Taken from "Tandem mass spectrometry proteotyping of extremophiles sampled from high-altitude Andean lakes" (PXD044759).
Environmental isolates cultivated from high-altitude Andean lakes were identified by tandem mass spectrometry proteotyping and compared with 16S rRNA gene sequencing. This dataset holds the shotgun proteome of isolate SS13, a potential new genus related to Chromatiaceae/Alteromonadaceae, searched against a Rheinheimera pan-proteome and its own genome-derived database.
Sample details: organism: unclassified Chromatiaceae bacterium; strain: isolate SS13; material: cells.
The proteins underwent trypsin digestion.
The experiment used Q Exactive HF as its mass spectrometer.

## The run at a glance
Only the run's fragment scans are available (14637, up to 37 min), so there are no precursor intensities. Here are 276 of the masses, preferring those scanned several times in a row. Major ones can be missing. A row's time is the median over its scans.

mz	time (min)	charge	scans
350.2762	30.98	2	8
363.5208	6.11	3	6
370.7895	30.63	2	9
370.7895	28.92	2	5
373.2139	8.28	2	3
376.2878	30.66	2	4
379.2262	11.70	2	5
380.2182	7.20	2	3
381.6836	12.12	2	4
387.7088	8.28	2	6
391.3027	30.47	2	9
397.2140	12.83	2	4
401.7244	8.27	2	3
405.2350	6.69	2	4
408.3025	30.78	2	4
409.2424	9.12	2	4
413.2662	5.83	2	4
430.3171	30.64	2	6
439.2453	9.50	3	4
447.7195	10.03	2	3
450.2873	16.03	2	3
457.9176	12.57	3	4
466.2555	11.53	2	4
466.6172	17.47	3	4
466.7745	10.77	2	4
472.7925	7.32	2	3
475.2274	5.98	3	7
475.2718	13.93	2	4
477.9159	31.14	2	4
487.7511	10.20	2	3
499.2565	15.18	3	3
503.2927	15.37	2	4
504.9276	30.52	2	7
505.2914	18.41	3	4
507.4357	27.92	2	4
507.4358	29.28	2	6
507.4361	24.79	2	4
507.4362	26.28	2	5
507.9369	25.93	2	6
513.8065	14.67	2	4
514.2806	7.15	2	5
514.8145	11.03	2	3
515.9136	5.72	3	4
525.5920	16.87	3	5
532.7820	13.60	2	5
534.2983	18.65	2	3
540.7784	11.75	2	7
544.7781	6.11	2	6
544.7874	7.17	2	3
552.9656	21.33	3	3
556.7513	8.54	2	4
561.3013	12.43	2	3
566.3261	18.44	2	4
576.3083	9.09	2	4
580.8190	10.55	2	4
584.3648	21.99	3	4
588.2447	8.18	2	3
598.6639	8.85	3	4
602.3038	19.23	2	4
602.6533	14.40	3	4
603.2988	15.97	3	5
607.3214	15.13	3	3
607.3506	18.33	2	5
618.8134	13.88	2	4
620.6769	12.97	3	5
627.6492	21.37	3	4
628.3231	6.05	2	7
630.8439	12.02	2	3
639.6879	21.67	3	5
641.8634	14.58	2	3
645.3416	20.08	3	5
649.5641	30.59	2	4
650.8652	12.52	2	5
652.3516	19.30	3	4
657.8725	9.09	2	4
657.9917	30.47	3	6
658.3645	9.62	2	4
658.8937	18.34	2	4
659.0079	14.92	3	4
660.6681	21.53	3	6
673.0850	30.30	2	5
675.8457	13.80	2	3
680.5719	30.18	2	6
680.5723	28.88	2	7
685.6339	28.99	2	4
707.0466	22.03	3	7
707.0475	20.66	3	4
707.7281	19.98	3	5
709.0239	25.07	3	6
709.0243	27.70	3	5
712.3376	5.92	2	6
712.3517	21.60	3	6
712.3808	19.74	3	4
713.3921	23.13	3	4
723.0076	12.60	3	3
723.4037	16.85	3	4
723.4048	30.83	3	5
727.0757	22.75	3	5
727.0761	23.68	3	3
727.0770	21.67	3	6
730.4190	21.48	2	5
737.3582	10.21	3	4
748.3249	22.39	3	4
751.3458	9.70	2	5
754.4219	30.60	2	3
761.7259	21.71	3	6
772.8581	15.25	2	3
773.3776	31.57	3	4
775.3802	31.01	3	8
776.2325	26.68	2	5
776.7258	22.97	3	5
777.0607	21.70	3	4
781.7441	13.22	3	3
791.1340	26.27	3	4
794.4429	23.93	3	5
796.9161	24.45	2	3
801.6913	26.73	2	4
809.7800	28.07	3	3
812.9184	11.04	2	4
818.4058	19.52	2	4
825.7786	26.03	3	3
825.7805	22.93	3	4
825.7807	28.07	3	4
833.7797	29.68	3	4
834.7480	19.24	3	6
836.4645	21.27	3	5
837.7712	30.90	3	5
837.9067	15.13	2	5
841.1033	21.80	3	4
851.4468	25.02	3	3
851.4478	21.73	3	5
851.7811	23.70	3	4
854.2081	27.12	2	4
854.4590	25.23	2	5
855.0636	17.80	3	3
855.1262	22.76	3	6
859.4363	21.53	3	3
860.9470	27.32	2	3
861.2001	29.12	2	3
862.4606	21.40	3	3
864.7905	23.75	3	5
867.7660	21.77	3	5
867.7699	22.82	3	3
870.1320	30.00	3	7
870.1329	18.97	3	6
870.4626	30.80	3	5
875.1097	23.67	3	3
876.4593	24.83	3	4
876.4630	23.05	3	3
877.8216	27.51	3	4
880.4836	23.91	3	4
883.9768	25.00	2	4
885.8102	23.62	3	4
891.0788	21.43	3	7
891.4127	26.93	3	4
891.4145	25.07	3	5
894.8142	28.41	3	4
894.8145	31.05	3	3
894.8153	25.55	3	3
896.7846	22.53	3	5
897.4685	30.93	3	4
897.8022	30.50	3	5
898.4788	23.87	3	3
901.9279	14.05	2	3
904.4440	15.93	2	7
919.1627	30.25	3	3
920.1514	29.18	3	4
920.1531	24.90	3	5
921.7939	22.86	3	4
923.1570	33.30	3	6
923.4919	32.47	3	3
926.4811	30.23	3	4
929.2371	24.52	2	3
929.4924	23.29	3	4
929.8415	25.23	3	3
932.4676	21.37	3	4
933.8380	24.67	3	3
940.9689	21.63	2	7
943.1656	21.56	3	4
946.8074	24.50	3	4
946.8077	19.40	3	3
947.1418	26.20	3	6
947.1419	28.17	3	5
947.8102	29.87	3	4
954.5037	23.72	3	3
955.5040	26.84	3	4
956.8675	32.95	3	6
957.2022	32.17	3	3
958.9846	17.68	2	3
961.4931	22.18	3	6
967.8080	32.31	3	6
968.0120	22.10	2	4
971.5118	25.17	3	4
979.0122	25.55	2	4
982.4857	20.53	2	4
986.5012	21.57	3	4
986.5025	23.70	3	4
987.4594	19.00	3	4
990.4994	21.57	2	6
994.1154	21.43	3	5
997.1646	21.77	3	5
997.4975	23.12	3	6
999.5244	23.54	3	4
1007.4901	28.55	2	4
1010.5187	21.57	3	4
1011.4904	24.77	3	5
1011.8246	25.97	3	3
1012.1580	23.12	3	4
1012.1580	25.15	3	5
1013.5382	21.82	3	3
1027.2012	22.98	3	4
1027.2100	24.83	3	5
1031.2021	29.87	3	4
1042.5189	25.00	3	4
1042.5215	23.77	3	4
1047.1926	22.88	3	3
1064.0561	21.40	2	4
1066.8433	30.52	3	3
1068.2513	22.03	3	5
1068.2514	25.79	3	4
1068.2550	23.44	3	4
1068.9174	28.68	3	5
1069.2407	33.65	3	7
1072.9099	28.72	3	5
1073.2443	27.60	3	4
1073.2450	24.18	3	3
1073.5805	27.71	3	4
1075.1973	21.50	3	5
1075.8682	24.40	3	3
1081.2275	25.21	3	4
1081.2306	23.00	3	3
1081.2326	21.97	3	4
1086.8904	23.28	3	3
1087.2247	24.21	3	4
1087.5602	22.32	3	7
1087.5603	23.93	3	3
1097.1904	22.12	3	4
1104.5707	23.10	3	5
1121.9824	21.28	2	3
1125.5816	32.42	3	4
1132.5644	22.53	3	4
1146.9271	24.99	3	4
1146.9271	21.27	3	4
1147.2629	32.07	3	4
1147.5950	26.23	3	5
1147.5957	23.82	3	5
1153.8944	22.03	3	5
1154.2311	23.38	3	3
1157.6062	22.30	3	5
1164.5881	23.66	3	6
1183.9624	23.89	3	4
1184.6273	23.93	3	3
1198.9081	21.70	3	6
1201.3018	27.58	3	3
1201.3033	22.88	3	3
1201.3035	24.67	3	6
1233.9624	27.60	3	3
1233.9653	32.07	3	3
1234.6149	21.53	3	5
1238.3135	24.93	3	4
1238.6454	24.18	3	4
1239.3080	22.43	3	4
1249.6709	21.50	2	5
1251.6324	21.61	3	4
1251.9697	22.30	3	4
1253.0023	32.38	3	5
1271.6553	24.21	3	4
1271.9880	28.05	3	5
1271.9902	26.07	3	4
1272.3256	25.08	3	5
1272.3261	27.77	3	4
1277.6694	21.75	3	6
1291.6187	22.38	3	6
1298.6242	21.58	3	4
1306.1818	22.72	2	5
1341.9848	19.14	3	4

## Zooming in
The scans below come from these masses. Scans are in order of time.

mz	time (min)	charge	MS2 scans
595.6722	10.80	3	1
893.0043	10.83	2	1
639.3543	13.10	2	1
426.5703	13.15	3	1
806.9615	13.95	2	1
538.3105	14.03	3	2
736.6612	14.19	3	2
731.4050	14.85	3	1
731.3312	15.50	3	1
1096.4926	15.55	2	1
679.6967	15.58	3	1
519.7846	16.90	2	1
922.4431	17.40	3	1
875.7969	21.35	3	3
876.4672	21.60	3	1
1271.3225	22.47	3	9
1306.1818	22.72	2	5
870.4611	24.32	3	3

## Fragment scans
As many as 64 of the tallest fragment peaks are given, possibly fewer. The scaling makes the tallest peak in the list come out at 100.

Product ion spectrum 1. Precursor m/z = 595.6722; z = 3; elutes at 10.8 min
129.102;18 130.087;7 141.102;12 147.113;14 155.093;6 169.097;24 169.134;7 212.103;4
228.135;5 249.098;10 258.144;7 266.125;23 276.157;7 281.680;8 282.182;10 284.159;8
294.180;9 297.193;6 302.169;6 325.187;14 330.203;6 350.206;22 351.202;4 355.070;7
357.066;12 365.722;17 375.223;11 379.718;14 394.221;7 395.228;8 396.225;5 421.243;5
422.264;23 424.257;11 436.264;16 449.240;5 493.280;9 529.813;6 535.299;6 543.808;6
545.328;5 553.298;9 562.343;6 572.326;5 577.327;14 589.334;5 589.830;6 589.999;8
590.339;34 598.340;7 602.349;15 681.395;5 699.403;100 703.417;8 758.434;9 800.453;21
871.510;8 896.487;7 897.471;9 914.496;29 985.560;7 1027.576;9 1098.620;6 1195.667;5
Fragment ions: y1 +K = 147.11, y2 +E = 276.16, y3 +V = 375.22, y5 +GI = 545.33, y6 +G = 602.35, y7 +P = 699.40, y7++ = 350.21, y8 +T = 800.45, y9 +N = 914.50, y10 +L = 1027.58, y11 +A = 1098.62, y12 +P = 1195.67, y12++ = 598.34, b2 +HQ = 266.13, b3 +K = 394.22, b5 +PV = 590.34, b7 +PA = 758.43, b7++ = 379.72, b8 +L = 871.51, b8++ = 436.26, b9 +N = 985.56, b9++ = 493.28, b10++ +T = 543.81, y1-H2O = 129.10, y1-NH3 = 130.09, y2-H2O = 258.14, y7-H2O = 681.40, y9-H2O = 896.49, y9-NH3 = 897.47, y9-NH3++ = 449.24, y12-H2O++ = 589.33, y12-NH3++ = 589.83, b2-NH3 = 249.10, b5-H2O = 572.33, b10-NH3++ = 535.30, a5 = 562.34, parent-NH3+++ = 590.00, internal PA-CO = 141.10, internal PA = 169.10, internal PGG = 212.10, internal LN = 228.14, internal PAL = 282.18, internal PVP = 294.18, internal PGGI = 325.19, internal PALN = 396.23, internal PGGIV = 424.26, internal PGGIVE = 553.30
Match: HQKPVPALNTPGGIVEK
Chance of being right: 99%

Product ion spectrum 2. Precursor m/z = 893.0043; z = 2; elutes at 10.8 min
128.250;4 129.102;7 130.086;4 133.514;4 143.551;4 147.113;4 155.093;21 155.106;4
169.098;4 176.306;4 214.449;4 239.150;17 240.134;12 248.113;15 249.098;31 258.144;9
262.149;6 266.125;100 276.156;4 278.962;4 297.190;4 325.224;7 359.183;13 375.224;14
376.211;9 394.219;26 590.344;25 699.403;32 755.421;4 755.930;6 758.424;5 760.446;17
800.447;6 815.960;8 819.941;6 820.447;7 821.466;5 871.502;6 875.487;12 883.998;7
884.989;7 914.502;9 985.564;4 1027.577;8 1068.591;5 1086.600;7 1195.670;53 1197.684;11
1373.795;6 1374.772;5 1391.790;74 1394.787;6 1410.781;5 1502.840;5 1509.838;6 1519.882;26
Same neutral mass as scan 1, at another charge and at about the same time. Recurring here: that scan's y1, y2, y3, y7, y8, y9, y10 and y12.
Fragment ions: y1 +K = 147.11, y2 +E = 276.16, y3 +V = 375.22, y7 = 699.40, y8 +T = 800.45, y9 +N = 914.50, y10 +L = 1027.58, y12 +PA = 1195.67, y14 +PV = 1391.79, y15 +K = 1519.88, y15++ = 760.45, b2 +HQ = 266.13, b3 +K = 394.22, b5 +PV = 590.34, b7 +PA = 758.42, b8 +L = 871.50, b9 +N = 985.56, b10 +T = 1086.60, b14 = 1410.78, b15 +V = 1509.84, b15++ = 755.42, b16++ +E = 819.94, y1-H2O = 129.10, y1-NH3 = 130.09, y2-H2O = 258.14, y14-H2O = 1373.80, y14-NH3 = 1374.77, y15-NH3 = 1502.84, y16-NH3++ = 815.96, b2-H2O = 248.11, b2-NH3 = 249.10, b3-H2O = 376.21, b10-H2O = 1068.59, parent-H2O++ = 884.00, internal PA = 169.10, internal KPV = 325.22, b15++ isotope = 755.93, b16++ isotope = 820.45
Match: HQKPVPALNTPGGIVEK
Chance of being right: 99%

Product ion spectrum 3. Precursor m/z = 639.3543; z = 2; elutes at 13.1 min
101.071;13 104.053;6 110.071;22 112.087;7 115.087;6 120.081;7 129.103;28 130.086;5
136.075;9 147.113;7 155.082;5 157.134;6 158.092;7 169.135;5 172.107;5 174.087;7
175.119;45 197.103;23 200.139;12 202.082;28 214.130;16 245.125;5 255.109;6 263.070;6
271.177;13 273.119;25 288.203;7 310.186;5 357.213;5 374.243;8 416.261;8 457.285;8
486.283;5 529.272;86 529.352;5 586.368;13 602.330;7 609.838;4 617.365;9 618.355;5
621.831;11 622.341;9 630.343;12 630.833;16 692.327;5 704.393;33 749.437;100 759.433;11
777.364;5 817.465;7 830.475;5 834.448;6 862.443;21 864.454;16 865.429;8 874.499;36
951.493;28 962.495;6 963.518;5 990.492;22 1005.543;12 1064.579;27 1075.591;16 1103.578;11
Fragment ions: y1 +R = 175.12, y2 +L = 288.20, y3 +Q = 416.26, y4 +L = 529.35, y5 +G = 586.37, y6 +Y = 749.44, y7 +D = 864.45, y8 +S = 951.49, y9 +L = 1064.58, b2 +GR = 214.13, b5 +LSD = 529.27, b6 +Y = 692.33, b8 +GL = 862.44, b9 +Q = 990.49, b10 +L = 1103.58, y1-NH3 = 158.09, y2-NH3 = 271.18, y10-NH3++ = 602.33, b2-NH3 = 197.10, b3-NH3 = 310.19, a8 = 834.45, a10 = 1075.59, parent-H2O++ = 630.34, parent-NH3++ = 630.83, immonium Q = 101.07, immonium R-NH3 = 112.09, immonium Y = 136.08
Match: GRLSDYGLQLR
Chance of being right: 99%

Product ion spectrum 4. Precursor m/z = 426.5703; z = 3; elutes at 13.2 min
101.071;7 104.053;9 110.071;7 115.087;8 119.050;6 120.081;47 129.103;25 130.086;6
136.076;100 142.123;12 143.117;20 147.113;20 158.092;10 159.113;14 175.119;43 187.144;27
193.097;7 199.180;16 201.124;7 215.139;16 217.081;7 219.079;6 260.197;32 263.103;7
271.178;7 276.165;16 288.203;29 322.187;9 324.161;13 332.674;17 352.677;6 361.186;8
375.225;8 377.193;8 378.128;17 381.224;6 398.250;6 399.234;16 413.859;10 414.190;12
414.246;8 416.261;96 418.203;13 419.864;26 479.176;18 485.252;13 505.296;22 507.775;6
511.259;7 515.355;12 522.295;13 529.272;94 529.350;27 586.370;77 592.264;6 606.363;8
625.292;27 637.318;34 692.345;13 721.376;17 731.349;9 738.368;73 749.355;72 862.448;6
Same neutral mass as scan 3, at another charge and at about the same time. Shared peaks include that scan's b5, b8, y1, y2, y3, y4 and y5.
Fragment ions: y1 +R = 175.12, y2 +L = 288.20, y3 +Q = 416.26, y4 +L = 529.35, y5 +G = 586.37, y6++ +Y = 375.23, b4 = 414.25, b5 +D = 529.27, b6 +Y = 692.35, b7 +G = 749.36, b8 +L = 862.45, y1-NH3 = 158.09, y2-NH3 = 271.18, y3-H2O = 398.25, y3-NH3 = 399.23, b5-H2O = 511.26, b7-H2O = 731.35, internal LS = 201.12, immonium Q = 101.07, immonium Y = 136.08
Match: GRLSDYGLQLR
Chance of being right: 99%

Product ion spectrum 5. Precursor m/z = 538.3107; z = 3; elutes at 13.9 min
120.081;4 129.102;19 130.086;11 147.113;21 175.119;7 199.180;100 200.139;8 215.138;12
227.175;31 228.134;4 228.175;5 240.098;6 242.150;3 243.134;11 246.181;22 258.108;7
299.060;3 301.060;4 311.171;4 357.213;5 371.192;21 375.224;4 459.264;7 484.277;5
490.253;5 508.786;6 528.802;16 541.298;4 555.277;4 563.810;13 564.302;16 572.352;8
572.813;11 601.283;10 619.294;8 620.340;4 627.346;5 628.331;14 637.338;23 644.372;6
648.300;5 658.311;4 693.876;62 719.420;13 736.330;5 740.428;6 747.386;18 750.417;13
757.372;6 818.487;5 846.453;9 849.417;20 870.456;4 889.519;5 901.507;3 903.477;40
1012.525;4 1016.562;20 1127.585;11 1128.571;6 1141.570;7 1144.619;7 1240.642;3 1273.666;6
Fragment ions: y1 +K = 147.11, y2 +V = 246.18, y3 +E = 375.22, y4 +D = 490.25, y5 +E = 619.29, y6 +K = 747.39, y7 +V = 846.45, y8 +G = 903.48, y9 +L = 1016.56, y9++ = 508.79, y10 +Q = 1144.62, y10++ = 572.81, y11 +E = 1273.67, y11++ = 637.34, y12++ +I = 693.88, y13++ +I = 750.42, b2 +II = 227.18, y1-H2O = 129.10, y1-NH3 = 130.09, y3-H2O = 357.21, y5-H2O = 601.28, y10-NH3 = 1127.59, y10-H2O++ = 563.81, y10-NH3++ = 564.30, y11-H2O++ = 628.33, a2 = 199.18, internal IE-CO = 215.14, internal EQ-H2O = 240.10, internal QL = 242.15, internal IE = 243.13, internal EQ = 258.11, internal IEQ = 371.19, internal IIEQ = 484.28
Match: IIIEQLGVKEDEVK
Chance of being right: 99%

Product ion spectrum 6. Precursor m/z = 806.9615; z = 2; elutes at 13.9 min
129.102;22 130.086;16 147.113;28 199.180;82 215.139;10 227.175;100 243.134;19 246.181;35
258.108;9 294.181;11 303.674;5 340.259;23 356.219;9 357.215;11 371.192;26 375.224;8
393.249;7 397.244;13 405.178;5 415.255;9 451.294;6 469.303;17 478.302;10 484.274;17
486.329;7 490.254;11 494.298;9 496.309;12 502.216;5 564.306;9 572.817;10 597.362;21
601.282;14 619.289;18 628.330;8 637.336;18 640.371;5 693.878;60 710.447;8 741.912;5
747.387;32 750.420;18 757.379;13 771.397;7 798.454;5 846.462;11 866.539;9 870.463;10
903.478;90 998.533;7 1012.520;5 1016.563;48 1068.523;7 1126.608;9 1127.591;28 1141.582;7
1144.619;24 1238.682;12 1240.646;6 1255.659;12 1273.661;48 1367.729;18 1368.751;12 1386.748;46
Same neutral mass as scan 5, at another charge and at about the same time. Recurring here: scan 5's y8, y9, y10, y10++, y11, y11++, y12++ and y13++.
Fragment ions: y1 +K = 147.11, y2 +V = 246.18, y3 +E = 375.22, y4 +D = 490.25, y5 +E = 619.29, y6 +K = 747.39, y7 +V = 846.46, y8 +G = 903.48, y9 +L = 1016.56, y10 +Q = 1144.62, y10++ = 572.82, y11 +E = 1273.66, y11++ = 637.34, y12 +I = 1386.75, y12++ = 693.88, y13++ +I = 750.42, b2 +II = 227.18, b3 +I = 340.26, b4 +E = 469.30, b5 +Q = 597.36, b6 +L = 710.45, b8 +GV = 866.54, b12 = 1367.73, y1-H2O = 129.10, y1-NH3 = 130.09, y3-H2O = 357.22, y5-H2O = 601.28, y10-H2O = 1126.61, y10-NH3 = 1127.59, y10-NH3++ = 564.31, y11-H2O = 1255.66, y11-H2O++ = 628.33, y12-H2O = 1368.75, y13-NH3++ = 741.91, b4-H2O = 451.29, a2 = 199.18, parent-NH3++ = 798.45, internal IE-CO = 215.14, internal IE = 243.13, internal EQ = 258.11, internal IIE = 356.22, internal IEQ = 371.19, internal IIEQ = 484.27, internal KEDE = 502.22
Match: IIIEQLGVKEDEVK
Chance of being right: 99%

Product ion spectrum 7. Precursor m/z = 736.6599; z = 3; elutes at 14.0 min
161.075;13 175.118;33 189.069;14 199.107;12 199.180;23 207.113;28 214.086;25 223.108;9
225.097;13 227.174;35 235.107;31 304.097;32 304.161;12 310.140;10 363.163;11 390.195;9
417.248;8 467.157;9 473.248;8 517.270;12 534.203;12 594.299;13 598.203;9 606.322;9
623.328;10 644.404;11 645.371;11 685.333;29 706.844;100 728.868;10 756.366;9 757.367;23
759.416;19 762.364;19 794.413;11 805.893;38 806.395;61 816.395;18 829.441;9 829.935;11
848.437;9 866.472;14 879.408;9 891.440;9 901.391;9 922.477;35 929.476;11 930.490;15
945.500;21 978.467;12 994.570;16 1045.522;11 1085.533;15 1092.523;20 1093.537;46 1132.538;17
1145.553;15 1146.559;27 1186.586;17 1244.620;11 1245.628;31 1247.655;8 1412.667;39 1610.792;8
Fragment ions: y1 +R = 175.12, y2 +E = 304.16, y4 +VN = 517.27, y5 +K = 645.37, y6 +N = 759.42, y7 +Y = 922.48, y8 +Y = 1085.53, y9 +T = 1186.59, y11 +PE = 1412.67, y11++ = 706.84, y12++ +T = 757.37, y13 +P = 1610.79, y13++ = 805.89, y14++ +M[Oxidation] = 879.41, b2 +GM = 189.07, b3 +D = 304.10, b5 +FM[Oxidation] = 598.20, b5-CH4SO = 534.20, a2 = 161.08, y13++ isotope = 806.40
Match: GMDFM[Oxidation]PTPETYYNKVNER
Chance of being right: 99%

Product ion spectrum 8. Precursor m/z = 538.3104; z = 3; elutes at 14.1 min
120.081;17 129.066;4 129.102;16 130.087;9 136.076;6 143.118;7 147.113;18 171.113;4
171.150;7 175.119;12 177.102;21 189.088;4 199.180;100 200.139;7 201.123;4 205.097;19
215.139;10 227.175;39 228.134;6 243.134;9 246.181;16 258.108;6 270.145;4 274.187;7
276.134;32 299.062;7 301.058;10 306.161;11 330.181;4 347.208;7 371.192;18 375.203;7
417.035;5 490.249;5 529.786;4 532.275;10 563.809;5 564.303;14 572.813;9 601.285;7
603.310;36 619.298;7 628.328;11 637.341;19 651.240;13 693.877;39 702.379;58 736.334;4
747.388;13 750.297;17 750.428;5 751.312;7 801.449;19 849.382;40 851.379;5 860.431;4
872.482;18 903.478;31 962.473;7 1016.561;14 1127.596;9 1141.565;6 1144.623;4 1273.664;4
Same precursor as scan 5 and at about the same time. Recurring here: that scan's y6, y8, y9, y10, y10++, y11, y11++ and y12++.
Fragment ions: y1 +K = 147.11, y2 +V = 246.18, y4 +DE = 490.25, y5 +E = 619.30, y6 +K = 747.39, y8 +GV = 903.48, y9 +L = 1016.56, y10 +Q = 1144.62, y10++ = 572.81, y11 +E = 1273.66, y11++ = 637.34, y12++ +I = 693.88, b2 +II = 227.18, y1-H2O = 129.10, y1-NH3 = 130.09, y5-H2O = 601.29, y10-NH3 = 1127.60, y10-H2O++ = 563.81, y10-NH3++ = 564.30, y11-H2O++ = 628.33, a2 = 199.18, internal LG-CO = 143.12, internal LG = 171.11, internal IE-CO = 215.14, internal IE = 243.13, internal EQ = 258.11, internal IEQ = 371.19
Match: IIIEQLGVKEDEVK
Chance of being right: 99%

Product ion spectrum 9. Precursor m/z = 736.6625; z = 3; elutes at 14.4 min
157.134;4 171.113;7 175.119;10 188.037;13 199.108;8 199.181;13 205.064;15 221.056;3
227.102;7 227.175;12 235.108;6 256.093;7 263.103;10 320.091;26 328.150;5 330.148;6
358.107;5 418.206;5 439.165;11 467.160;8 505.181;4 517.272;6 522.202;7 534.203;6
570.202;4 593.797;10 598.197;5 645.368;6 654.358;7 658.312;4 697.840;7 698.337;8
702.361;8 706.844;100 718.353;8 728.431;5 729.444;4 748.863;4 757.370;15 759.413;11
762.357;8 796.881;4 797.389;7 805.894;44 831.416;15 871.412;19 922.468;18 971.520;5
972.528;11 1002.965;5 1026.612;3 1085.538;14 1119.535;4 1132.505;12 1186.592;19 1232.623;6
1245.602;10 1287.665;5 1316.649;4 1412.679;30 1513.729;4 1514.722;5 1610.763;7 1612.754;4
The same precursor as scan 7 and at about the same time. A modification may sit on another residue here, which would move the fragments between the two sites. Recurring here: scan 7's y7, y8, y9, y11, y11++, y12++, y13 and y13++.
Fragment ions: y1 +R = 175.12, y3 +NE = 418.21, y4 +V = 517.27, y5 +K = 645.37, y6 +N = 759.41, y7 +Y = 922.47, y8 +Y = 1085.54, y9 +T = 1186.59, y9++ = 593.80, y10++ +E = 658.31, y11 +P = 1412.68, y11++ = 706.84, y12 +T = 1513.73, y12++ = 757.37, y13 +P = 1610.76, y13++ = 805.89, y14++ +M = 871.41, b2 +GM[Oxidation] = 205.06, b3 +D = 320.09, b4 +F = 467.16, b5 +M = 598.20, y11-H2O++ = 697.84, y11-NH3++ = 698.34, y12-NH3++ = 748.86, y13-H2O++ = 796.88, y13-NH3++ = 797.39, b3-CH4SO = 256.09, b5-CH4SO = 534.20, a4 = 439.17, a5 = 570.20, internal PT-CO = 171.11, internal PT = 199.11, internal PE = 227.10, internal DF-CO = 235.11, internal DF = 263.10, internal TPE = 328.15, internal MPT = 330.15, y12 isotope = 1514.72
Match: GM[Oxidation]DFMPTPETYYNKVNER
Chance of being right: 99%

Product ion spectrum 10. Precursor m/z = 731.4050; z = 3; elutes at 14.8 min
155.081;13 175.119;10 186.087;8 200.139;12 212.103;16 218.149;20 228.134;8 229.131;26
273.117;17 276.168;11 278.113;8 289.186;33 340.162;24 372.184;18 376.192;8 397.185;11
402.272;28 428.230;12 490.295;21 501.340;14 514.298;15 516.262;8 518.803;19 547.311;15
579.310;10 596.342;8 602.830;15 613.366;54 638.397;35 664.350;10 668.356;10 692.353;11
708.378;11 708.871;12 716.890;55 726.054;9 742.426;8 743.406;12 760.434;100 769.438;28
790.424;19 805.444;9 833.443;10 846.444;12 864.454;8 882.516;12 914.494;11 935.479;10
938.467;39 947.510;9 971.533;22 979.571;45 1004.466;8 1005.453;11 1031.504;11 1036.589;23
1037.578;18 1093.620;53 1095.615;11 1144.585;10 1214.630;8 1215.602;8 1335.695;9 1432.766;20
Fragment ions: y2 +AK = 218.15, y3 +A = 289.19, y4 +I = 402.27, y5 +V = 501.34, y6 +H = 638.40, y7 +M = 769.44, y8 +L = 882.52, y9 +P = 979.57, y9++ = 490.30, y10 +G = 1036.59, y10++ = 518.80, y11 +G = 1093.62, y11++ = 547.31, y14 +GGQ = 1335.70, y14++ = 668.36, y15 +P = 1432.77, y15++ = 716.89, y16++ +F = 790.42, b5 = 514.30, b6 +V = 613.37, b7 +F = 760.43, b9 +PG = 914.49, b10 +G = 971.53, b17++ = 846.44, y2-H2O = 200.14, y12-NH3++ = 602.83, y15-NH3++ = 708.38, b6-NH3 = 596.34, b7-H2O = 742.43, b7-NH3 = 743.41, internal PG = 155.08, internal GQ = 186.09, internal PGG = 212.10, internal LN = 228.13, internal NSA = 273.12, internal PGGQ = 340.16, internal NSAV = 372.18, internal PGGQG = 397.19
Match: KLNSAVFPGGQGGPLMHVIAAK
Chance of being right: 99%

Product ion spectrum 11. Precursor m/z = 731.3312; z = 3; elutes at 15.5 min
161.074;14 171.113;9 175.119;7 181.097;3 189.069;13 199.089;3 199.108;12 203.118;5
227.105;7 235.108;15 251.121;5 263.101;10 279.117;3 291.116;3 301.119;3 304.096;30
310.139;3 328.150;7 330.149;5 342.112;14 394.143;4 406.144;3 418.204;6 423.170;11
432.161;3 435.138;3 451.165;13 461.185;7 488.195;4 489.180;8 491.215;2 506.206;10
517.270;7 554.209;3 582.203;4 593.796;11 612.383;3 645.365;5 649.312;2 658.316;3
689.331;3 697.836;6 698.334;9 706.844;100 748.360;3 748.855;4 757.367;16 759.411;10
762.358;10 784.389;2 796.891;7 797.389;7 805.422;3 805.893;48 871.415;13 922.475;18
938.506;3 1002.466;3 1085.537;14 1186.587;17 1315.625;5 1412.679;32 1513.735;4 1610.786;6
Against scan 7, this peptide measures about 15.99 Da lighter. Recurring here: scan 7's y7, y8, y9, y11, y11++, y12++, y13 and y13++. Moved by the same mass, divided by the ion's charge: scan 7's b5 to 582.20, y14++ to 871.42.
Fragment ions: y1 +R = 175.12, y3 +NE = 418.20, y4 +V = 517.27, y5 +K = 645.37, y6 +N = 759.41, y7 +Y = 922.48, y8 +Y = 1085.54, y9 +T = 1186.59, y9++ = 593.80, y10 +E = 1315.63, y10++ = 658.32, y11 +P = 1412.68, y11++ = 706.84, y12 +T = 1513.74, y12++ = 757.37, y13 +P = 1610.79, y13++ = 805.89, y14++ +M = 871.42, y16++ +DF = 1002.47, b2 +GM = 189.07, b3 +D = 304.10, b4 +F = 451.17, b5 +M = 582.20, y10-H2O++ = 649.31, y11-H2O++ = 697.84, y11-NH3++ = 698.33, y12-H2O++ = 748.36, y12-NH3++ = 748.86, y13-H2O++ = 796.89, a2 = 161.07, a4 = 423.17, a5 = 554.21, internal PT-CO = 171.11, internal PT-H2O = 181.10, internal PT = 199.11, internal PE = 227.11, internal DF-CO = 235.11, internal FM-CO = 251.12, internal DF = 263.10, internal FM = 279.12, internal TPE-H2O = 310.14, internal TPE = 328.15, internal MPT = 330.15, internal MDF = 394.14, internal PETY = 491.22, y13-H2O++ isotope = 797.39
Match: GMDFMPTPETYYNKVNER
Chance of being right: 99%

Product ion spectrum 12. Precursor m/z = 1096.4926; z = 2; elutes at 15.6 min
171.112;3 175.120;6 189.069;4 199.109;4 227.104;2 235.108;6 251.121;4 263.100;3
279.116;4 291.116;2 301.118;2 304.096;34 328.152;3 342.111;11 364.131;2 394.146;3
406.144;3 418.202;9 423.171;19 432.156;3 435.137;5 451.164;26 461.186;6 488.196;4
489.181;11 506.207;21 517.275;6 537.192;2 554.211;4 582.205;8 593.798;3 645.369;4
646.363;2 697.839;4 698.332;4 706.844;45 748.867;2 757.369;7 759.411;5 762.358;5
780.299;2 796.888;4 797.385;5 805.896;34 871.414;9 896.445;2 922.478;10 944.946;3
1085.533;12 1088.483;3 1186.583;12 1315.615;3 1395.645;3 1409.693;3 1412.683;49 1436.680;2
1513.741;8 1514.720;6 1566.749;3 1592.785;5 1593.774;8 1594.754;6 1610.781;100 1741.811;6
The same neutral mass as scan 11, in a different charge state and at about the same time. The peaks in common include that scan's y10, y11, y11++, y12, y12++, y13, y13++ and y14++.
Fragment ions: y1 +R = 175.12, y3 +NE = 418.20, y4 +V = 517.28, y5 +K = 645.37, y6 +N = 759.41, y7 +Y = 922.48, y8 +Y = 1085.53, y9 +T = 1186.58, y9++ = 593.80, y10 +E = 1315.62, y11 +P = 1412.68, y11++ = 706.84, y12 +T = 1513.74, y12++ = 757.37, y13 +P = 1610.78, y13++ = 805.90, y14 +M = 1741.81, y14++ = 871.41, y15++ +F = 944.95, b2 +GM = 189.07, b3 +D = 304.10, b4 +F = 451.16, b5 +M = 582.21, b7 +PT = 780.30, y11-NH3 = 1395.65, y11-H2O++ = 697.84, y11-NH3++ = 698.33, y13-H2O = 1592.79, y13-NH3 = 1593.77, y13-H2O++ = 796.89, y13-NH3++ = 797.39, a4 = 423.17, a5 = 554.21, internal PT-CO = 171.11, internal PT = 199.11, internal PE = 227.10, internal FM-CO = 251.12, internal FM = 279.12, internal TPE = 328.15, internal MDF = 394.15
Match: GMDFMPTPETYYNKVNER
Chance of being right: 99%

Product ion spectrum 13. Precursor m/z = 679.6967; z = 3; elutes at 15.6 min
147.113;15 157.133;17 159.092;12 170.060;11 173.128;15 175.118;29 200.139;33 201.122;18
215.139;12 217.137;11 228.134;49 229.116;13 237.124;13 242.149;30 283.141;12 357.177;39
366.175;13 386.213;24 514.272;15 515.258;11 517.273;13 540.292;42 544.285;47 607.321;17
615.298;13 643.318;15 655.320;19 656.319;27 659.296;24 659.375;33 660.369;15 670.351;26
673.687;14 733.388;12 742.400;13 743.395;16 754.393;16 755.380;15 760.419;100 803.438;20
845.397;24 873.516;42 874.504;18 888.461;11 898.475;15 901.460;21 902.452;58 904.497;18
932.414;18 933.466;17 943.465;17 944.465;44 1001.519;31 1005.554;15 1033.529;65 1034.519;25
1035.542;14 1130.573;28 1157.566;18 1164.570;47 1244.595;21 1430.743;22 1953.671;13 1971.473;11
Fragment ions: y1 +K = 147.11, y6 = 659.38, y7 +T = 760.42, y8 +I = 873.52, y13 = 1430.74, y16++ +VEH = 898.48, b2 +LQ = 242.15, b5 +VEH = 607.32, b7 +PV = 803.44, b8 +T = 904.50, b9 +E = 1033.53, b9++ = 517.27, b10 +M = 1164.57, y7-H2O = 742.40, y7-NH3 = 743.40, parent-H2O+++ = 673.69, internal QVE = 357.18, internal VEH = 366.18
Match: LQVEHPVTEMITGQDLVK
Chance of being right: 95%

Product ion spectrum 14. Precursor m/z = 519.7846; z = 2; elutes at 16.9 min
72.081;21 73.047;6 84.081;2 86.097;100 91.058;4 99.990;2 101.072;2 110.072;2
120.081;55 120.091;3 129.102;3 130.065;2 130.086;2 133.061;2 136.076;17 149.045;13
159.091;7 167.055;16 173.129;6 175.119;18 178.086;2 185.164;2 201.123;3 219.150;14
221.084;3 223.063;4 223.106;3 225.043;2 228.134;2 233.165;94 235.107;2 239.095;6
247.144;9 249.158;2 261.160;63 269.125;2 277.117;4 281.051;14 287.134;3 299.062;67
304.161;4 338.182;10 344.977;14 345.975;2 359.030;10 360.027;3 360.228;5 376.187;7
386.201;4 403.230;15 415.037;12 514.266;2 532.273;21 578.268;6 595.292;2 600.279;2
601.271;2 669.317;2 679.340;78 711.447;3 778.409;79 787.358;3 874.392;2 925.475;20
Fragment ions: y1 +R = 175.12, y2 +E = 304.16, y3 +V = 403.23, y4 +E = 532.27, y5 +F = 679.34, y6 +V = 778.41, y7 +F = 925.48, b2 +IF = 261.16, b3 +V = 360.23, y2-NH3 = 287.13, y3-NH3 = 386.20, y4-H2O = 514.27, a2 = 233.17, internal FV-CO = 219.15, internal FV = 247.14, internal FE = 277.12, internal VFE = 376.19, immonium V = 72.08, immonium L/I = 86.10, immonium F = 120.08
Match: IFVFEVER
Chance of being right: 99%

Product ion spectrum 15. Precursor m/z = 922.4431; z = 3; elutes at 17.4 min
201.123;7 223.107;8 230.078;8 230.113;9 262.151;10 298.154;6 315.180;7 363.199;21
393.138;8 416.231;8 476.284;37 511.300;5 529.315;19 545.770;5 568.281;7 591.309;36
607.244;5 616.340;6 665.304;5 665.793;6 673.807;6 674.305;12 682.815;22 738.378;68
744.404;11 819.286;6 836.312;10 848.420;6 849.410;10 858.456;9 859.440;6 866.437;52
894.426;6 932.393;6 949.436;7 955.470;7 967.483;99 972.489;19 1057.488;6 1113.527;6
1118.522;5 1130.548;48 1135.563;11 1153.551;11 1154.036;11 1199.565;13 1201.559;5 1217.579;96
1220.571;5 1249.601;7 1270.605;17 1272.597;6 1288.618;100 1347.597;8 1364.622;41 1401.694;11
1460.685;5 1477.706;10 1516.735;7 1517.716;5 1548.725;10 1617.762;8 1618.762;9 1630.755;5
Fragment ions: nothing assigned
Match: no peptide assigned

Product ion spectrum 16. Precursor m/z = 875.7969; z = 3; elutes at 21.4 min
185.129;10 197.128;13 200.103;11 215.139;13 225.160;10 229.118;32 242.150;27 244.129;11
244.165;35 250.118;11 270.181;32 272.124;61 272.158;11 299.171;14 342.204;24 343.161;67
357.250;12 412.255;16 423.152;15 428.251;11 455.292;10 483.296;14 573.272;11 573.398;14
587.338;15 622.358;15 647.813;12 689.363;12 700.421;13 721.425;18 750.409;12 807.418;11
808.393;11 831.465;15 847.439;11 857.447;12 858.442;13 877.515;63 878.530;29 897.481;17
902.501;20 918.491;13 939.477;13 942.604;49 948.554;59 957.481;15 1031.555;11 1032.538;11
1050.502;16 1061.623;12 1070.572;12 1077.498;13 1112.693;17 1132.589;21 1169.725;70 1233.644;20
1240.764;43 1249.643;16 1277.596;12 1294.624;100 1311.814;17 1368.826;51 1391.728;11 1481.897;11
Fragment ions: y2 +PK = 244.17, y3 +L = 357.25, y5 +TE = 587.34, y6 +I = 700.42, y7 +M = 831.47, y8 +A = 902.50, y9 +E = 1031.56, y11 +TT = 1233.64, y15++ = 847.44, b3 +SAL = 272.16, b7 = 689.36, b12 = 1132.59, y6-NH3++ = 342.20, b9-H2O = 857.45, b9-NH3 = 858.44
Match: SALQFAASVGSLM[Oxidation]ITTEAMITELPK
Chance of being right: 99%

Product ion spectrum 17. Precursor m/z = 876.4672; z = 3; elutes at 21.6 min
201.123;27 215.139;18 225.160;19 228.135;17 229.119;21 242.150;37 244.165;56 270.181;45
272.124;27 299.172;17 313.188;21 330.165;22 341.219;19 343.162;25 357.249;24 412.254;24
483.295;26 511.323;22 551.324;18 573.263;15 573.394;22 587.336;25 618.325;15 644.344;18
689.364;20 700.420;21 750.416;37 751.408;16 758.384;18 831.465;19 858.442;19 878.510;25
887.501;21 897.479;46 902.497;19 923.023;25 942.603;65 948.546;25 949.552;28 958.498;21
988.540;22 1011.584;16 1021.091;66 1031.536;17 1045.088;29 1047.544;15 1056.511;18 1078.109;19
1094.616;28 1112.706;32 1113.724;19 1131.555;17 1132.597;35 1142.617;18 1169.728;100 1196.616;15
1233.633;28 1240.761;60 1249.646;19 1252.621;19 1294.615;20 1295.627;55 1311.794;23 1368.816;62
Fragment ions: y2 +PK = 244.17, y3 +L = 357.25, y5 +TE = 587.34, y6 +I = 700.42, y7 +M = 831.47, y8 +A = 902.50, y9 +E = 1031.54, y11 +TT = 1233.63, b6 = 618.33, b7 +A = 689.36, b12 = 1132.60, b8-H2O = 758.38, b9-NH3 = 858.44
Match: SALQFAASVGSLM[Oxidation]ITTEAMITELPK as its M+2 isotope
Chance of being right: 90%

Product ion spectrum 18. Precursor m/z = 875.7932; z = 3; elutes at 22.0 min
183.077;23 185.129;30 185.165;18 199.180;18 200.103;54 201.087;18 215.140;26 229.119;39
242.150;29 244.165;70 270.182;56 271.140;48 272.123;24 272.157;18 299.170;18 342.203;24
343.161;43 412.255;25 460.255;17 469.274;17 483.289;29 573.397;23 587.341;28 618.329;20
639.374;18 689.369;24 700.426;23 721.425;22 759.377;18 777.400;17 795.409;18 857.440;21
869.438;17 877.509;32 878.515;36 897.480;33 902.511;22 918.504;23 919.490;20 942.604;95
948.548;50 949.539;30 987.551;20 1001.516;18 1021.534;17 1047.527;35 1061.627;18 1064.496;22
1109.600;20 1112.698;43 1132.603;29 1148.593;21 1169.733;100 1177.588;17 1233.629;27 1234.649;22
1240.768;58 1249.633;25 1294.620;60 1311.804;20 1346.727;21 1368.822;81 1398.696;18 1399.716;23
Same precursor as scan 16. A modification may sit on another residue here, which would move the fragments between the two sites. Recurring here: scan 16's b3, b7, b12, y2, y5 and y6.
Fragment ions: y2 +PK = 244.17, y5 +TEL = 587.34, y6 +I = 700.43, y8 +AM[Oxidation] = 918.50, y9 +E = 1047.53, y10 +T = 1148.59, y11 +T = 1249.63, y22++ = 1177.59, b3 +SAL = 272.16, b6 +QFA = 618.33, b7 +A = 689.37, b12 = 1132.60, y4-NH3 = 469.27, y6-NH3++ = 342.20, y14-NH3++ = 795.41, b8-NH3 = 759.38, b9-H2O = 857.44, b11-H2O = 1001.52, internal ALQF = 460.26
Match: SALQFAASVGSLMITTEAM[Oxidation]ITELPK
Chance of being right: 90%

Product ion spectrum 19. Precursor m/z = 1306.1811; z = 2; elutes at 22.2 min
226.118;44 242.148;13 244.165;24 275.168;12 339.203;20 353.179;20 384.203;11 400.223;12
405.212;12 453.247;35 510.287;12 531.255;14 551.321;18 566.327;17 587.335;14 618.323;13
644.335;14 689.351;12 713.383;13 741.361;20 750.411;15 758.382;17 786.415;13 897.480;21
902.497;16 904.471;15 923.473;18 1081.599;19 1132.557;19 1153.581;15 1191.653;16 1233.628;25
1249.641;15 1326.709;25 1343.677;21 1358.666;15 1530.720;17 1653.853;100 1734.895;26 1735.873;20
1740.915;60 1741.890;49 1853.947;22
Fragment ions: y2 +PK = 244.17, y5 +TEL = 587.34, y8 +AMI = 902.50, y11 +TTE = 1233.63, y16 = 1734.90, b4 = 400.22, b6 +FA = 618.32, b7 +A = 689.35, b8-H2O = 758.38
Match: SALQFAASVGSLMITTEAMITELPK as its M+2 isotope
Chance of being right: 90%

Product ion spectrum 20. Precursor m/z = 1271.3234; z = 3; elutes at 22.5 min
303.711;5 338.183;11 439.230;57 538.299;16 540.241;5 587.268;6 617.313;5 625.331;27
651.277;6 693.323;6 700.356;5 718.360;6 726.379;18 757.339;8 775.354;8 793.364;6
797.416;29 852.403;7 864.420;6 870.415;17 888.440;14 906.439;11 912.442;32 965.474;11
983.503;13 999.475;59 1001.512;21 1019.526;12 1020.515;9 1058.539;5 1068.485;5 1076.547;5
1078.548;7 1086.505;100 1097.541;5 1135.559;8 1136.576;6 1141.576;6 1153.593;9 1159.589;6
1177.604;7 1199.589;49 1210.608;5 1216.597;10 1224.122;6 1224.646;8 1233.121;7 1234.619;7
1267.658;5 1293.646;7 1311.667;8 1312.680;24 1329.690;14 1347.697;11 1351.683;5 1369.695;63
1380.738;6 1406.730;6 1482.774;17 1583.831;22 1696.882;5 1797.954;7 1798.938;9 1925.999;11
Fragment ions: y2 +YR = 338.18, y3 +T = 439.23, y4 +V = 538.30, y5 +S = 625.33, y6 +T = 726.38, y7 +A = 797.42
Match: STITTSDTLNADGTPAANVAGSPVTLGLLSSTATSVTYR as its M+1 isotope
Chance of being right: 50%
Lower-ranked matches: STITTSDTLN[Deamidated]ADGTPAANVAGSPVTLGLLSSTATSVTYR [5%]; something else [45%]

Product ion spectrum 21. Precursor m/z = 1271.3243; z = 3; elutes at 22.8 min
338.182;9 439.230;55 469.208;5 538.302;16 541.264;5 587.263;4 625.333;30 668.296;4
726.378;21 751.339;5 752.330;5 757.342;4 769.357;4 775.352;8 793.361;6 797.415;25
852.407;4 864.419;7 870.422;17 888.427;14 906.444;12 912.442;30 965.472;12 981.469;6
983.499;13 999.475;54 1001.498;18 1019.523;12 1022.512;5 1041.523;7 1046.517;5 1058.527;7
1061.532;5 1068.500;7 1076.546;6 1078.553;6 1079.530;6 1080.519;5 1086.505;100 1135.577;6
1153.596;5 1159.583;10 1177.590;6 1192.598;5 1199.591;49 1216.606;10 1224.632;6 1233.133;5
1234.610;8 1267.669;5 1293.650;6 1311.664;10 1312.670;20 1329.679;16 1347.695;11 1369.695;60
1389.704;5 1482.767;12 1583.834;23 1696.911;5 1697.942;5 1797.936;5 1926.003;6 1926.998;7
Fragment ions: y2 +YR = 338.18, y3 +T = 439.23, y4 +V = 538.30, y5 +S = 625.33, y6 +T = 726.38, y7 +A = 797.42, y26++ = 1267.67
Match: STITTSDTLNADGTPAANVAGSPVTLGLLSSTATSVTYR as its M+1 isotope
Chance of being right: 50%
Lower-ranked matches: STITTSDTLN[Deamidated]ADGTPAANVAGSPVTLGLLSSTATSVTYR [5%]; something else [45%]

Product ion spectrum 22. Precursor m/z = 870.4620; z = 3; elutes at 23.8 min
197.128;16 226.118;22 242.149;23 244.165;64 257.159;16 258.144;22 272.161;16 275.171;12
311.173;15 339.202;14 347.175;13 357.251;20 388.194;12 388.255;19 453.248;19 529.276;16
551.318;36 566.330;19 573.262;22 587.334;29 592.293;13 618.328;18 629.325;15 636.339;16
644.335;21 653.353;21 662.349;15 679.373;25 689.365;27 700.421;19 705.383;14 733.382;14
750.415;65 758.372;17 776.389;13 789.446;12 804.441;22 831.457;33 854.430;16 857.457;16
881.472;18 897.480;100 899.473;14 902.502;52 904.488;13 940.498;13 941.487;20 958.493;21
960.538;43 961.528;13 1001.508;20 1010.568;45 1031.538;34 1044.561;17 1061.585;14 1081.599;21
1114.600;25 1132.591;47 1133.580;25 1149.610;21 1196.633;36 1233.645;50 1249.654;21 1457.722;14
Against scan 18, the neutral mass is about 15.99 Da lighter. Recurring here: that scan's b3, b6, b7, b12, y2, y5 and y6. Moved by the same mass: that scan's y8 to 902.50, y9 to 1031.54, y11 to 1233.65.
Fragment ions: y2 +PK = 244.17, y3 +L = 357.25, y5 +TE = 587.33, y6 +I = 700.42, y7 +M = 831.46, y8 +A = 902.50, y9 +E = 1031.54, y11 +TT = 1233.65, b3 +SAL = 272.16, b6 +QFA = 618.33, b7 +A = 689.37, b8 +S = 776.39, b12 = 1132.59, b5-H2O = 529.28, b8-H2O = 758.37, b9-H2O = 857.46, b11-H2O = 1001.51, b12-H2O = 1114.60, internal ASV = 258.14
Match: SALQFAASVGSLMITTEAMITELPK
Chance of being right: 90%

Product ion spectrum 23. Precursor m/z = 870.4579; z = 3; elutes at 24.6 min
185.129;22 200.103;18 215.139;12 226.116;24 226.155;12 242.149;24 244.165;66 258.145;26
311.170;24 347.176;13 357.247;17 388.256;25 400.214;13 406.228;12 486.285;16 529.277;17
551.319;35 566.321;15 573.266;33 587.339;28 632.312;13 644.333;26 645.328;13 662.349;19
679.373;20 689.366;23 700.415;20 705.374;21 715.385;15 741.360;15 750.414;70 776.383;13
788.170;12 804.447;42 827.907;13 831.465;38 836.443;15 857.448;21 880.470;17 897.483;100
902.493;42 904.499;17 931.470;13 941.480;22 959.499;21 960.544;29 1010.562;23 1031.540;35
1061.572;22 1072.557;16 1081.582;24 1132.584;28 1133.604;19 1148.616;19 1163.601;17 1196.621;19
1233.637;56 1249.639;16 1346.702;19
Same precursor as scan 22. Shared peaks include that scan's y2, y3, y5, y6, y7, y8, y9 and y11.
Fragment ions: y2 +PK = 244.17, y3 +L = 357.25, y4 +E = 486.29, y5 +T = 587.34, y6 +I = 700.42, y7 +M = 831.47, y8 +A = 902.49, y9 +E = 1031.54, y11 +TT = 1233.64, y12 +I = 1346.70, b4 = 400.21, b7 +FAA = 689.37, b8 +S = 776.38, b12 = 1132.58, y2-H2O = 226.16, b5-H2O = 529.28, b9-H2O = 857.45, internal ASV = 258.15
Match: SALQFAASVGSLMITTEAMITELPK
Chance of being right: 99%

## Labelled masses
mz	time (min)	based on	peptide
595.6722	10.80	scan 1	HQKPVPALNTPGGIVEK
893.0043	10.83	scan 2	HQKPVPALNTPGGIVEK
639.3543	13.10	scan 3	GRLSDYGLQLR
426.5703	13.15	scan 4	GRLSDYGLQLR
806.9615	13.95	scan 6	IIIEQLGVKEDEVK
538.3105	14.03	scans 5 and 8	IIIEQLGVKEDEVK
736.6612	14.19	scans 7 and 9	GM[Oxidation]DFMPTPETYYNKVNER
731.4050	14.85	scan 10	KLNSAVFPGGQGGPLMHVIAAK
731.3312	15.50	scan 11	GMDFMPTPETYYNKVNER
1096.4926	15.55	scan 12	GMDFMPTPETYYNKVNER
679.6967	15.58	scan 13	LQVEHPVTEMITGQDLVK
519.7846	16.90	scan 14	IFVFEVER
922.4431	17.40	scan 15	unknown
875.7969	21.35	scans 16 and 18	SALQFAASVGSLM[Oxidation]ITTEAMITELPK
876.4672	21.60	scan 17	SALQFAASVGSLM[Oxidation]ITTEAMITELPK as its M+2 isotope
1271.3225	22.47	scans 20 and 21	STITTSDTLNADGTPAANVAGSPVTLGLLSSTATSVTYR as its M+1 isotope (uncertain)
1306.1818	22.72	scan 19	SALQFAASVGSLMITTEAMITELPK as its M+2 isotope
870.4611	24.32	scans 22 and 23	SALQFAASVGSLMITTEAMITELPK